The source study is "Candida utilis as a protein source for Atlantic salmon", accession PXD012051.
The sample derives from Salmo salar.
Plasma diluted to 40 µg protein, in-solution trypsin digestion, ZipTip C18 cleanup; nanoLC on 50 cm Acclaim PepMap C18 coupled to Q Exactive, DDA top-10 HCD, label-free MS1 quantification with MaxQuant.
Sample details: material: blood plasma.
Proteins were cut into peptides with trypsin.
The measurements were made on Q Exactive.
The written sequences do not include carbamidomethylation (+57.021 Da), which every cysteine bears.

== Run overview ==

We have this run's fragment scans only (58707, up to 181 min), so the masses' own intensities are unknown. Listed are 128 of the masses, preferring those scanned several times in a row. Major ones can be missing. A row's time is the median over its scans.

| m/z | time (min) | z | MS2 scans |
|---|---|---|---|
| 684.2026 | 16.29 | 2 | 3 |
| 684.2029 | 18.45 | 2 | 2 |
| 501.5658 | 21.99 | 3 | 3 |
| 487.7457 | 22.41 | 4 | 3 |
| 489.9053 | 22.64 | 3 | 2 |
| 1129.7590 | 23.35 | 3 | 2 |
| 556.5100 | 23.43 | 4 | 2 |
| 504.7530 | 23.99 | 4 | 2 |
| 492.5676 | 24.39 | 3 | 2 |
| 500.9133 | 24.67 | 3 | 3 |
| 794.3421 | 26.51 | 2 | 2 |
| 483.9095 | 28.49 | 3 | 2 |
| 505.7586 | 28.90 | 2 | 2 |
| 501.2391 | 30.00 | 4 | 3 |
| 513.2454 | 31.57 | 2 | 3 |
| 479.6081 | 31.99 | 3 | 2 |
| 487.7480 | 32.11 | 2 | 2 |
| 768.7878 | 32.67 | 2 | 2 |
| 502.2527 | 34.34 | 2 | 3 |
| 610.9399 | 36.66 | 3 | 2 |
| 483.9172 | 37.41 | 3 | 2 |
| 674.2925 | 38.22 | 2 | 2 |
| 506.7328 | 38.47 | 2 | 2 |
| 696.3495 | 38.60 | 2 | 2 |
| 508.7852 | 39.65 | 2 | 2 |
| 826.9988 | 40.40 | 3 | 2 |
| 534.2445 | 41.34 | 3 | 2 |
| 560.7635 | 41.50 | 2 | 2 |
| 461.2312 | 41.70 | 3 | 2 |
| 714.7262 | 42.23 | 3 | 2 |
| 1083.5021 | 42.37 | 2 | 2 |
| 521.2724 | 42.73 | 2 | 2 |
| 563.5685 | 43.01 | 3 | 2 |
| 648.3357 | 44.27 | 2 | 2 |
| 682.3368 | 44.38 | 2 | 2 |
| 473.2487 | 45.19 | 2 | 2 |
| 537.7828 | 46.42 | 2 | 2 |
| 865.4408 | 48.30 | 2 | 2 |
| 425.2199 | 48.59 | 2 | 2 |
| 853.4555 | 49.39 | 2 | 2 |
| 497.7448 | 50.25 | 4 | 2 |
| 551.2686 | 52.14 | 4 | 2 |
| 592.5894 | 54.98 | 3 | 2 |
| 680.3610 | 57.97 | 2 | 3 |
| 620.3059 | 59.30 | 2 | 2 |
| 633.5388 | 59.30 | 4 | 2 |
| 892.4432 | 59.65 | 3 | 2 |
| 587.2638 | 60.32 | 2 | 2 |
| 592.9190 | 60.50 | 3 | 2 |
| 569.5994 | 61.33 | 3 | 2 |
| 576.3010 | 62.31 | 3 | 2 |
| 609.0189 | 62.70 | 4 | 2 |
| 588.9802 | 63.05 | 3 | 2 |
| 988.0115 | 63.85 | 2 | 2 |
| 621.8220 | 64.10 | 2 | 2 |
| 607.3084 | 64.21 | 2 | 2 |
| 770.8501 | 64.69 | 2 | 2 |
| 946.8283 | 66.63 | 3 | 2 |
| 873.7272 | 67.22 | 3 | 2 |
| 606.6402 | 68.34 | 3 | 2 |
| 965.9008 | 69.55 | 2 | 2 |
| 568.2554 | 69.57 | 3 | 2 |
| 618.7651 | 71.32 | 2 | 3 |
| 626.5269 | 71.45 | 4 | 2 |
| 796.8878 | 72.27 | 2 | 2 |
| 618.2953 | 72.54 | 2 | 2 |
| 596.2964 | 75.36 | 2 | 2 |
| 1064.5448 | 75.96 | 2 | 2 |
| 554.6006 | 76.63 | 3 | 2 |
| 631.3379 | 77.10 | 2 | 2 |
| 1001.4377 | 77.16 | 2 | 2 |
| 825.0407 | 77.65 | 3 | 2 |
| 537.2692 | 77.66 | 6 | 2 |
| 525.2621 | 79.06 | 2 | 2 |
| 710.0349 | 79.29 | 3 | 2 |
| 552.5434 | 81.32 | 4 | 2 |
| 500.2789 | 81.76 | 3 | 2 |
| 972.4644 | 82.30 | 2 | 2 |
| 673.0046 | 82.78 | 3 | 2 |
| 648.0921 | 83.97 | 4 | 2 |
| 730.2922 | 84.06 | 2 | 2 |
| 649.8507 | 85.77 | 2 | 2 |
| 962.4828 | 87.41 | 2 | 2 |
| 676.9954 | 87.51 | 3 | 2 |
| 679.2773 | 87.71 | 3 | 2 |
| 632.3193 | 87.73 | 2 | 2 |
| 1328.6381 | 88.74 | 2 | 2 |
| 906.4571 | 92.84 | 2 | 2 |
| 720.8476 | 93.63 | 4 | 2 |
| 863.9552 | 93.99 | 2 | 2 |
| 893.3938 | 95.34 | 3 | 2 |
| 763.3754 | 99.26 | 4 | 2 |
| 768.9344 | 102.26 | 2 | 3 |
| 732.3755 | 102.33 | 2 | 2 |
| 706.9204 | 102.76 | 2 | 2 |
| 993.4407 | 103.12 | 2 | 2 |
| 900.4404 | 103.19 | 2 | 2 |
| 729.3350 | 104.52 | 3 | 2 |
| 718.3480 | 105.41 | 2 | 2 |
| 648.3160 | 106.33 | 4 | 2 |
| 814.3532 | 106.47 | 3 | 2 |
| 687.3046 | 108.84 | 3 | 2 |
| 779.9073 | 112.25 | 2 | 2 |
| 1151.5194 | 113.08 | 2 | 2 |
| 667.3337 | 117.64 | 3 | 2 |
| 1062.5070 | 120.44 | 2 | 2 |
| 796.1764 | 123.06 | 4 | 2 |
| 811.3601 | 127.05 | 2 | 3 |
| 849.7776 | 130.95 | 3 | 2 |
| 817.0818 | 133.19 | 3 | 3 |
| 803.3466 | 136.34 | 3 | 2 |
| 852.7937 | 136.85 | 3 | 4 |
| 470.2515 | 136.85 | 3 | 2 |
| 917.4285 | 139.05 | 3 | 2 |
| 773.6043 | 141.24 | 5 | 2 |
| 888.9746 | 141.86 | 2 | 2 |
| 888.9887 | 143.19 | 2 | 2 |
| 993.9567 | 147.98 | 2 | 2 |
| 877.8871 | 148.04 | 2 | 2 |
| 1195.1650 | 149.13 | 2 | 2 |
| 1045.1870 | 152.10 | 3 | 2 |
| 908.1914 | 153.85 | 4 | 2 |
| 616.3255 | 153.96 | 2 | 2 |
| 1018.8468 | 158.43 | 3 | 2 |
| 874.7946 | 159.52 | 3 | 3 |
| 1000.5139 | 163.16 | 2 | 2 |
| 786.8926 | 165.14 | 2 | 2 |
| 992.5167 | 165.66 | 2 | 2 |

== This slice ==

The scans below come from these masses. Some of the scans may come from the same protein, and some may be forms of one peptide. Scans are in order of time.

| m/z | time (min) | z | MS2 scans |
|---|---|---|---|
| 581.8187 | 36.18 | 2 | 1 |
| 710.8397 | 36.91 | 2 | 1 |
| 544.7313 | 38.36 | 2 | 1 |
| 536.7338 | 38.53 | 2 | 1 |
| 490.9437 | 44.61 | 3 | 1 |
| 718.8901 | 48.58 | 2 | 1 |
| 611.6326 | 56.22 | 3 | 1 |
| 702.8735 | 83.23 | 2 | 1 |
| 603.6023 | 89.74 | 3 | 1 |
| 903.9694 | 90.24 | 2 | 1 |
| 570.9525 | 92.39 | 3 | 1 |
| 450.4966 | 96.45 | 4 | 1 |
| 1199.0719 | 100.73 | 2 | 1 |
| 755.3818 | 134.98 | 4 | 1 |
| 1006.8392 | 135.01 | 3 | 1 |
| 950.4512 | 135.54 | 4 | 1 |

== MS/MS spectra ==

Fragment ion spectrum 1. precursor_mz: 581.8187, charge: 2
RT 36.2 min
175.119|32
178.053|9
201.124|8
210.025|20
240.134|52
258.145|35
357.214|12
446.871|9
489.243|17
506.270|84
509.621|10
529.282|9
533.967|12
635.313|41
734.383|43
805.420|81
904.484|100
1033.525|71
Assignment: KEVAVEPSFR with an M+1 precursor
How sure: firm, 99%
Next best: none
Protein: Heparin cofactor 2 (LOC106580206, A0A1S3NM66)
Peak assignments: y(1) (175.119), b(2)-H2O (240.134), b(2) (258.145), b(3) (357.214), y(4)-NH3 (489.243), y(4) (506.270), y(5) (635.313), y(6) (734.383), y(7) (805.420), y(8) (904.484), y(9) (1033.525)

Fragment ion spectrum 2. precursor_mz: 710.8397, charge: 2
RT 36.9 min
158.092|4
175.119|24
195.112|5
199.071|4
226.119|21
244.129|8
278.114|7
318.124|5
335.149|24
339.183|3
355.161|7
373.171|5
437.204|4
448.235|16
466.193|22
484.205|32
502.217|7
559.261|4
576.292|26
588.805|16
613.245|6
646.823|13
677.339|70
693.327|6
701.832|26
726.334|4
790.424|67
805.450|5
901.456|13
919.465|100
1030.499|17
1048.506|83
Assignment: EDKEELTQICR
How sure: firm, 99%
Next best: none
Protein: Venom factor isoform X1 (LOC106592053, A0ABM3DZ83)
Peak assignments: y(1)-NH3 (158.092), y(1) (175.119), internal DK (244.129), y(2)-NH3 (318.124), y(2) (335.149), b(3)-H2O (355.161), b(3) (373.171), y(3) (448.235), b(4)-H2O (484.205), b(4) (502.217), y(4)-NH3 (559.261), y(4) (576.292), y(9)²⁺ (588.805), b(5)-H2O (613.245), y(5) (677.339), precursor-H2O²⁺ (701.832), b(6)-H2O (726.334), y(6) (790.424), y(7)-H2O (901.456), y(7) (919.465), y(8)-H2O (1030.499), y(8) (1048.506)

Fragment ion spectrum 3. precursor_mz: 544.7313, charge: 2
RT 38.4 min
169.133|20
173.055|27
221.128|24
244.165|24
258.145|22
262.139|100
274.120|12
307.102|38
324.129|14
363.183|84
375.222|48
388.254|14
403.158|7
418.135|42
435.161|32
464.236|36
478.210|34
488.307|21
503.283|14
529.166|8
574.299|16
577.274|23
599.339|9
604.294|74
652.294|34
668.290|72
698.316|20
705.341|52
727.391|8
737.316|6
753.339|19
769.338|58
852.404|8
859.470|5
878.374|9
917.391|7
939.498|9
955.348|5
Assignment: GDFTGM[Oxidation]TSEK
How sure: firm, 99%
Next best: none
Protein: Heparin cofactor 2 (LOC106580206, A0A1S3NM66)
Peak assignments: b(2) (173.055), y(2)-H2O (258.145), y(3) (363.183), b(4)-H2O (403.158), y(4) (464.236), y(6)-CH4SO (604.294), y(6) (668.290), y(7)-CH4SO (705.341), y(7) (769.338), y(8)-CH4SO (852.404)

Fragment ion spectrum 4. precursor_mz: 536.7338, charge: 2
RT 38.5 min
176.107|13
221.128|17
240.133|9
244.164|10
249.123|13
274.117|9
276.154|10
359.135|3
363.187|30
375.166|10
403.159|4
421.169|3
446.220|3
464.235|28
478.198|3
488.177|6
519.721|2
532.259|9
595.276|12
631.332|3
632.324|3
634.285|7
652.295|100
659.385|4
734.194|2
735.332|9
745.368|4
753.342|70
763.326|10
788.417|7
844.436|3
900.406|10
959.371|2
Against scan 3, the neutral mass is about 16.00 Da lighter. Recurring here: that scan's y(3) and y(4). Shifted by that mass: scan 3's y(6) to 652.295, y(7) to 753.342.
Assignment: GDFTGMTSEK
How sure: firm, 99%
Next best: none
Protein: Heparin cofactor 2 (LOC106580206, A0A1S3NM66)
Peak assignments: internal FT-CO (221.128), internal FT (249.123), y(2) (276.154), y(3) (363.187), b(4)-H2O (403.159), b(4) (421.169), y(4)-H2O (446.220), y(4) (464.235), y(5) (595.276), y(6)-H2O (634.285), y(6) (652.295), y(7)-H2O (735.332), y(7) (753.342), y(8) (900.406)

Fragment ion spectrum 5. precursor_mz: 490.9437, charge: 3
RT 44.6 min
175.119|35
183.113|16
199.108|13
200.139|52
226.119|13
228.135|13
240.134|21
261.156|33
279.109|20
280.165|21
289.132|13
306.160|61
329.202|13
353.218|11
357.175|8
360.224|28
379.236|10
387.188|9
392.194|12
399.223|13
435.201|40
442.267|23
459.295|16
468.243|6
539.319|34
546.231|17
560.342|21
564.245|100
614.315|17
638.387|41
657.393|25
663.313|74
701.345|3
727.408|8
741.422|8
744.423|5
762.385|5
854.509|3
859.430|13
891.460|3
Assignment: NLEKEISPTVVNK
How sure: firm, 99%
Next best: none
Protein: Heparin cofactor 2 (LOC106580206, A0A1S3NM66)
Peak assignments: a(2) (200.139), b(2) (228.135), y(2) (261.156), y(6)²⁺ (329.202), b(3) (357.175), y(3) (360.224), internal EKE (387.188), internal ISPT (399.223), y(4)-NH3 (442.267), y(4) (459.295), b(4)-NH3 (468.243), y(5) (560.342), b(5) (614.315), y(6) (657.393), b(6) (727.408), y(7) (744.423)

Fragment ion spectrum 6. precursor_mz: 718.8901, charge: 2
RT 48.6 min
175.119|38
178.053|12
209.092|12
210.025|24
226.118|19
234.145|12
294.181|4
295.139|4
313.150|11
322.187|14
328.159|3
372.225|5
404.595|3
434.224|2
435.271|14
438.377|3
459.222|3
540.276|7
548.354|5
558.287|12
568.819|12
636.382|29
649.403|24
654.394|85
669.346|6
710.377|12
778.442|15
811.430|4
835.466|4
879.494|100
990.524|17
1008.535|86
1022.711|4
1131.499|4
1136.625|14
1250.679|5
Assignment: VSNKETETIIFR
How sure: firm, 99%
Next best: none
Protein: Venom factor isoform X1 (LOC106592053, A0ABM3DZ83)
Peak assignments: y(1) (175.119), y(2) (322.187), y(3) (435.271), internal SNKE (459.222), b(5)-H2O (540.276), y(4) (548.354), b(5) (558.287), y(9)²⁺ (568.819), y(5) (649.403), precursor-NH3²⁺ (710.377), y(6) (778.442), y(7) (879.494), y(8)-H2O (990.524), y(8) (1008.535), y(9) (1136.625), y(10) (1250.679)

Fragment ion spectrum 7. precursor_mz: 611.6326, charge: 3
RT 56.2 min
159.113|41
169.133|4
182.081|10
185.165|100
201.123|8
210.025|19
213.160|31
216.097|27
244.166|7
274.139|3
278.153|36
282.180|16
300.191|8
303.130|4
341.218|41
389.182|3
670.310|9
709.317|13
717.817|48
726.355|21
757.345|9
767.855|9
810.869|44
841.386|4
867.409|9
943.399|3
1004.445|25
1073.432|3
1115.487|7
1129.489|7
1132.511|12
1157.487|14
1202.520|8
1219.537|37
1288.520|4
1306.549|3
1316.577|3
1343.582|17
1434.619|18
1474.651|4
Assignment: VLSVSQSQYDRYEMK
How sure: firm, 99%
Next best: none
Protein: Venom factor isoform X1 (LOC106592053, A0ABM3DZ83)
Peak assignments: a(2) (185.165), internal LS (201.123), b(2) (213.160), internal SQ (216.097), internal SVS (274.139), y(2) (278.153), b(3)-H2O (282.180), b(3) (300.191), internal SQS (303.130), y(3)-H2O (389.182), y(11)²⁺ (717.817), y(5) (726.355), y(13)²⁺ (810.869), y(6) (841.386), y(14)²⁺ (867.409), y(7) (1004.445), y(8)-NH3 (1115.487), y(8) (1132.511), y(9)-NH3 (1202.520), y(9) (1219.537), y(11) (1434.619)

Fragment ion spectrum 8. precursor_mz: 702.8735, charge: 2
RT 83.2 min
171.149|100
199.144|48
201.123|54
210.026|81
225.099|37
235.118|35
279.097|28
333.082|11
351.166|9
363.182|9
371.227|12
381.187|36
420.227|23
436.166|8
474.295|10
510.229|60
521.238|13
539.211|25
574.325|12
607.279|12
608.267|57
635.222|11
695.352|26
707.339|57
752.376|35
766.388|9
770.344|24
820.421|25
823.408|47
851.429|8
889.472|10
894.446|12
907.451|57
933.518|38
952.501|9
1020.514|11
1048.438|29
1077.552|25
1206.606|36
Assignment: VVEGLSIVSNMEK
How sure: firm, 99%
Next best: none
Protein: a variant or close relative of Peptidyl-prolyl cis-trans isomerase (ppia1, B5DG94)
Peak assignments: a(2) (171.149), b(2) (199.144), internal GLSI (371.227), y(4) (521.238), y(5) (608.267), y(6) (707.339), y(7) (820.421), y(8) (907.451), y(10) (1077.552), y(11) (1206.606)

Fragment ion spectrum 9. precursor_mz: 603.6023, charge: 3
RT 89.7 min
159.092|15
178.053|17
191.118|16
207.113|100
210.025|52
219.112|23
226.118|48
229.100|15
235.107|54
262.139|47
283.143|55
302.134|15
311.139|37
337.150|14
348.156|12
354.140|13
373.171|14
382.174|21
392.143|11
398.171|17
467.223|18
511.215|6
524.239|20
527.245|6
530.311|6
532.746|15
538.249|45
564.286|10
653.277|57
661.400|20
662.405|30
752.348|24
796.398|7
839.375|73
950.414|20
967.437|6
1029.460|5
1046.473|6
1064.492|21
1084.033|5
Assignment: AYYFAEPQSVDFEDK
How sure: good, 90%
Next best: none
Protein: Heparin cofactor 2 (LOC106580206, A0A1S3NM66)
Peak assignments: internal FA-CO (191.118), a(2) (207.113), internal FA (219.112), internal PQ (226.118), b(2) (235.107), y(2) (262.139), internal YF-CO (283.143), internal SVD (302.134), internal YF (311.139), internal FAE (348.156), y(3)-H2O (373.171), internal YFA (382.174), internal DFE (392.143), b(3) (398.171), internal YFAE (511.215), y(9)-NH3²⁺ (524.239), internal PQSVD (527.245), y(9)²⁺ (532.746), y(4) (538.249), y(5) (653.277), y(6) (752.348), y(7) (839.375), y(8)-NH3 (950.414), y(8) (967.437), y(9)-H2O (1046.473), y(9) (1064.492)

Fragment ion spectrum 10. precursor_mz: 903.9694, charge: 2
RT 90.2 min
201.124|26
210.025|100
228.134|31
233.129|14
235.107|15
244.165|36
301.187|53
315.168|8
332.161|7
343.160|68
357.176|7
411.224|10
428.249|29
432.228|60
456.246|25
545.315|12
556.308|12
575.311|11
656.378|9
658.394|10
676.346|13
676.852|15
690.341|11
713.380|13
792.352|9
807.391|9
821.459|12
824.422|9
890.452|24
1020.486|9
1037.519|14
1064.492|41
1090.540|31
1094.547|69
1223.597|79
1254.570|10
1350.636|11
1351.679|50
Assignment: GGLDLKEGTDYLIMGPK
How sure: firm, 99%
Next best: none
Protein: Venom factor isoform X1 (LOC106592053, A0ABM3DZ83)
Peak assignments: b(3) (228.134), y(2) (244.165), y(3) (301.187), a(4) (315.168), b(4) (343.160), a(5) (428.249), y(4) (432.228), b(5) (456.246), y(5) (545.315), y(6) (658.394), y(12)²⁺ (676.346), y(12)²⁺ M+1 (676.852), b(7) (713.380), y(7) (821.459), y(9) (1037.519), y(10) (1094.547), y(11) (1223.597), y(12) (1351.679)

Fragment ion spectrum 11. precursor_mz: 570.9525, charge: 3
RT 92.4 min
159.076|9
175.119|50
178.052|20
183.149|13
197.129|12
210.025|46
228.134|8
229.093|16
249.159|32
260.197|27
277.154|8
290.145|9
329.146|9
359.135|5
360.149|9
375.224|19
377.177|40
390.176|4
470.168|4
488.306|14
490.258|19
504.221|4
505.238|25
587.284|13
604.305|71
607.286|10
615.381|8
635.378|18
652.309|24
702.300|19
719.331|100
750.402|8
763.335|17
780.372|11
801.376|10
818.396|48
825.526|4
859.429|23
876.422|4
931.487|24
Assignment: YINNFQIVDNLSDR
How sure: firm, 99%
Next best: none
Protein: Venom factor isoform X1 (LOC106592053, A0ABM3DZ83)
Peak assignments: y(1) (175.119), internal IN (228.134), internal NN (229.093), a(2) (249.159), b(2) (277.154), y(2) (290.145), internal VDN (329.146), y(3)-NH3 (360.149), y(3) (377.177), internal NFQ (390.176), y(4) (490.258), internal NNFQ (504.221), b(4) (505.238), y(5)-NH3 (587.284), y(5) (604.305), b(5) (652.309), y(6)-NH3 (702.300), y(6) (719.331), b(6)-NH3 (763.335), b(6) (780.372), y(7)-NH3 (801.376), y(7) (818.396), b(7)-NH3 (876.422), y(8) (931.487)

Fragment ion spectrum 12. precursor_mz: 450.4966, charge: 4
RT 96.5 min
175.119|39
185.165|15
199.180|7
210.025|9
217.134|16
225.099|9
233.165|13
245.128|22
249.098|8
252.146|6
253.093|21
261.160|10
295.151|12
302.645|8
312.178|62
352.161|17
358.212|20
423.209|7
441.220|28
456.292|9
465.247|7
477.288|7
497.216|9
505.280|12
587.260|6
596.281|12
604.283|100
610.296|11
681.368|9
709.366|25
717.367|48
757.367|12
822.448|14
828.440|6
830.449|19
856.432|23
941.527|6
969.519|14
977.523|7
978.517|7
Assignment: IVDHPFLFLIYEHR
How sure: firm, 99%
Next best: none
Protein: Heparin cofactor 2 (LOC106580206, A0A1S3NM66)
Peak assignments: y(1) (175.119), a(2) (185.165), internal PF-CO (217.134), internal DH-CO (225.099), internal FL-CO (233.165), internal PF (245.128), internal DH (253.093), internal FL (261.160), y(2)-NH3 (295.151), y(4)²⁺ (302.645), y(2) (312.178), internal VDH (352.161), internal PFL (358.212), y(3)-H2O (423.209), y(3) (441.220), b(4) (465.247), internal DHPF (497.216), internal PFLF (505.280), y(4)-NH3 (587.260), y(4) (604.283), a(6) (681.368), b(6) (709.366), y(5) (717.367), b(7) (822.448), y(6) (830.449), a(8) (941.527), b(8) (969.519), y(7) (977.523)

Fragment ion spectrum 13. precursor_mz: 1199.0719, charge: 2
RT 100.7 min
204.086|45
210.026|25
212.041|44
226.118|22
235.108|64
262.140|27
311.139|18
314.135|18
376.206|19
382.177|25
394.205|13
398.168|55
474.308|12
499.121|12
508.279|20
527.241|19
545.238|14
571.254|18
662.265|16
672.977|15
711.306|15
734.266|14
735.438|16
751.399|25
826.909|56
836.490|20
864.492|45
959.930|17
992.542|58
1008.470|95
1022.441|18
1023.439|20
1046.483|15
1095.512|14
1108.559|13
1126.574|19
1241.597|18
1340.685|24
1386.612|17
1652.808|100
Compared with scan 9, this peptide measures about 588.34 Da heavier. Shared peaks include that scan's b(2), b(3) and y(2). Moved by the same mass, divided by the ion's charge: scan 9's y(4) to 1126.574 (y(9) here), y(5) to 1241.597 (y(10) here), y(6) to 1340.685 (y(11) here), y(9) to 1652.808 (y(14) here), y(9)²⁺ to 826.909 (y(14)²⁺ here).
Assignment: AYYFAEPQSVDFEDKVFVDK
How sure: firm, 99%
Next best: none
Protein: Heparin cofactor 2 (LOC106580206, A0A1S3NM66)
Peak assignments: b(2) (235.108), y(2) (262.140), internal YFA (382.177), b(3) (398.168), internal KVFV (474.308), y(4) (508.279), internal PQSVD (527.241), b(4) (545.238), y(6) (735.438), y(14)²⁺ (826.909), y(9)-H2O (1108.559), y(9) (1126.574), y(10) (1241.597), y(11) (1340.685), y(14) (1652.808)

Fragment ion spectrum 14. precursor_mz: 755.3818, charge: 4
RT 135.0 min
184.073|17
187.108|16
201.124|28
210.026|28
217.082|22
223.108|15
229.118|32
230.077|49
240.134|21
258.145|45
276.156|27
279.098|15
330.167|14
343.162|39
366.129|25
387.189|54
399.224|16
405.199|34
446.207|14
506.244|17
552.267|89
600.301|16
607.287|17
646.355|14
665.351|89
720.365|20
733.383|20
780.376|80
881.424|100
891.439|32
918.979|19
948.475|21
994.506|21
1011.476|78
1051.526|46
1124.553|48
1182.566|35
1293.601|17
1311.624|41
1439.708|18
Assignment: FKLEQSYDLIDNLKEMGLTDLFEEK
How sure: firm, 99%
Next best: none
Protein: Heparin cofactor 2 (LOC106580206, A0A1S3NM66)
Peak assignments: internal DL-CO (201.124), internal TD (217.082), internal DL (229.118), internal DN (230.077), y(2)-H2O (258.145), y(2) (276.156), internal YD (279.098), internal LTD (330.167), internal IDN (343.162), internal SYD (366.129), y(3)-H2O (387.189), y(3) (405.199), internal KEMG (446.207), b(8)²⁺ (506.244), y(4) (552.267), b(5) (646.355), y(5) (665.351), y(12)²⁺ (720.365), b(6) (733.383), y(6) (780.376), y(7) (881.424), y(15)²⁺ (891.439), b(15)²⁺ (918.979), y(8) (994.506), b(8) (1011.476), y(9) (1051.526), b(9) (1124.553), y(10) (1182.566), y(11)-H2O (1293.601), y(11) (1311.624), y(12) (1439.708)

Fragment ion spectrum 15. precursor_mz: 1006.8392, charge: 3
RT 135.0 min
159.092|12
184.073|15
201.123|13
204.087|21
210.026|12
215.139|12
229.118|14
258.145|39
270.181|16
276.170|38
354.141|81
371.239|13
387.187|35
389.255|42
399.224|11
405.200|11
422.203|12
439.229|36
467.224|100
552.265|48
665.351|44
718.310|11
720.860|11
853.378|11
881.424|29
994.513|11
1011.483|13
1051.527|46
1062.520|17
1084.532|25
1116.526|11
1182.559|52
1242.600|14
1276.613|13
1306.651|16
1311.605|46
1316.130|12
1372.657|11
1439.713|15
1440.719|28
Same neutral mass as scan 14, at another charge and at about the same time. Recurring here: scan 14's y(4), y(5), y(7), y(8), y(9), y(10), y(11) and y(12).
Assignment: FKLEQSYDLIDNLKEMGLTDLFEEK
How sure: firm, 99%
Next best: none
Protein: Heparin cofactor 2 (LOC106580206, A0A1S3NM66)
Peak assignments: internal DL-CO (201.123), internal LT (215.139), internal DL (229.118), y(2)-H2O (258.145), b(2) (276.170), b(3)-H2O (371.239), y(3)-H2O (387.187), b(3) (389.255), y(3) (405.200), y(4) (552.265), y(5) (665.351), y(7) (881.424), y(8) (994.513), b(8) (1011.483), y(9) (1051.527), y(10) (1182.559), y(21)-NH3²⁺ (1242.600), y(22)-H2O²⁺ (1306.651), y(11) (1311.605), y(12) (1439.713)

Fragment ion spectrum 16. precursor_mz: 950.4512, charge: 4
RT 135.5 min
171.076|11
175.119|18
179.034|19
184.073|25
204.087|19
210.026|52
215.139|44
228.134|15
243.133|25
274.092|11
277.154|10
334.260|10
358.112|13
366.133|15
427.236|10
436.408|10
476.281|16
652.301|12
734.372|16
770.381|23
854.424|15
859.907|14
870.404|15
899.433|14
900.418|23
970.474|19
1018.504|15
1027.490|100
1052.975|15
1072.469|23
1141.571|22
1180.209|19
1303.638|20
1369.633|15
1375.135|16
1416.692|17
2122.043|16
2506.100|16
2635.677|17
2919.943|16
Assignment: LEQSYDLIDNLKEMGLTDLFEEKGDFTGMTSEK with an M+2 precursor
How sure: tentative, 50%
Next best: LEQSYDLIDN[Deamidated]LKEMGLTDLFEEKGDFTGMTSEK with an M+1 precursor [speculative, 5%]
The extra dalton could be deamidation or an isotope peak.
Protein: Heparin cofactor 2 (LOC106580206, A0A1S3NM66), if the peptide is right
Peak assignments, assuming the first: a(2) (215.139), b(2) (243.133), internal SYD (366.133), y(6) (652.301), y(15)²⁺ (859.907), y(8) (900.418), y(10) (1072.469), y(23)²⁺ (1303.638)

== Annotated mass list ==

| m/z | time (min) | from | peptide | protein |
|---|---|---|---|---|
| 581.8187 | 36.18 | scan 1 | KEVAVEPSFR with an M+1 precursor | Heparin cofactor 2 (A0A1S3NM66) |
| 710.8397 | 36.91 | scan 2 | EDKEELTQICR | Venom factor isoform X1 (A0ABM3DZ83) |
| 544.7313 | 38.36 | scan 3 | GDFTGM[Oxidation]TSEK | Heparin cofactor 2 (A0A1S3NM66) |
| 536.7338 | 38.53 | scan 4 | GDFTGMTSEK | Heparin cofactor 2 (A0A1S3NM66) |
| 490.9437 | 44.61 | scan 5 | NLEKEISPTVVNK | Heparin cofactor 2 (A0A1S3NM66) |
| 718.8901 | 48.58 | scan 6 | VSNKETETIIFR | Venom factor isoform X1 (A0ABM3DZ83) |
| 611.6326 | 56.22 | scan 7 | VLSVSQSQYDRYEMK | Venom factor isoform X1 (A0ABM3DZ83) |
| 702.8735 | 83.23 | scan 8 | VVEGLSIVSNMEK | a variant or close relative of ppia1 |
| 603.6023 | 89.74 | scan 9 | AYYFAEPQSVDFEDK | Heparin cofactor 2 (A0A1S3NM66) |
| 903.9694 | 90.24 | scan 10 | GGLDLKEGTDYLIMGPK | Venom factor isoform X1 (A0ABM3DZ83) |
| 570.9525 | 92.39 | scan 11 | YINNFQIVDNLSDR | Venom factor isoform X1 (A0ABM3DZ83) |
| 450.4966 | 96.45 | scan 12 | IVDHPFLFLIYEHR | Heparin cofactor 2 (A0A1S3NM66) |
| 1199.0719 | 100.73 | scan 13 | AYYFAEPQSVDFEDKVFVDK | Heparin cofactor 2 (A0A1S3NM66) |
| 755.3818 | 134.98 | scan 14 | FKLEQSYDLIDNLKEMGLTDLFEEK | Heparin cofactor 2 (A0A1S3NM66) |
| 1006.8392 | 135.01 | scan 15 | FKLEQSYDLIDNLKEMGLTDLFEEK | Heparin cofactor 2 (A0A1S3NM66) |
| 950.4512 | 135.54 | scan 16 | LEQSYDLIDNLKEMGLTDLFEEKGDFTGMTSEK with an M+2 precursor (uncertain) | Heparin cofactor 2 (A0A1S3NM66), if the peptide is right |

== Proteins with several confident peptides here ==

- Scans 1, 3, 4, 5, 9, 12, 13, 14 and 15: 7 peptides of Heparin cofactor 2 (LOC106580206, A0A1S3NM66). These scans cover residues 242-251, 256-275, 382-394, 411-445 and 484-497 of its 513 residues. Scan 16 may belong here too.
- Scans 2, 6, 7, 10 and 11: 5 peptides of Venom factor isoform X1 (LOC106592053, A0ABM3DZ83). These scans cover residues 1534-1547, 1557-1568, 1603-1613, 1655-1669 and 1698-1714 of its 1774 residues.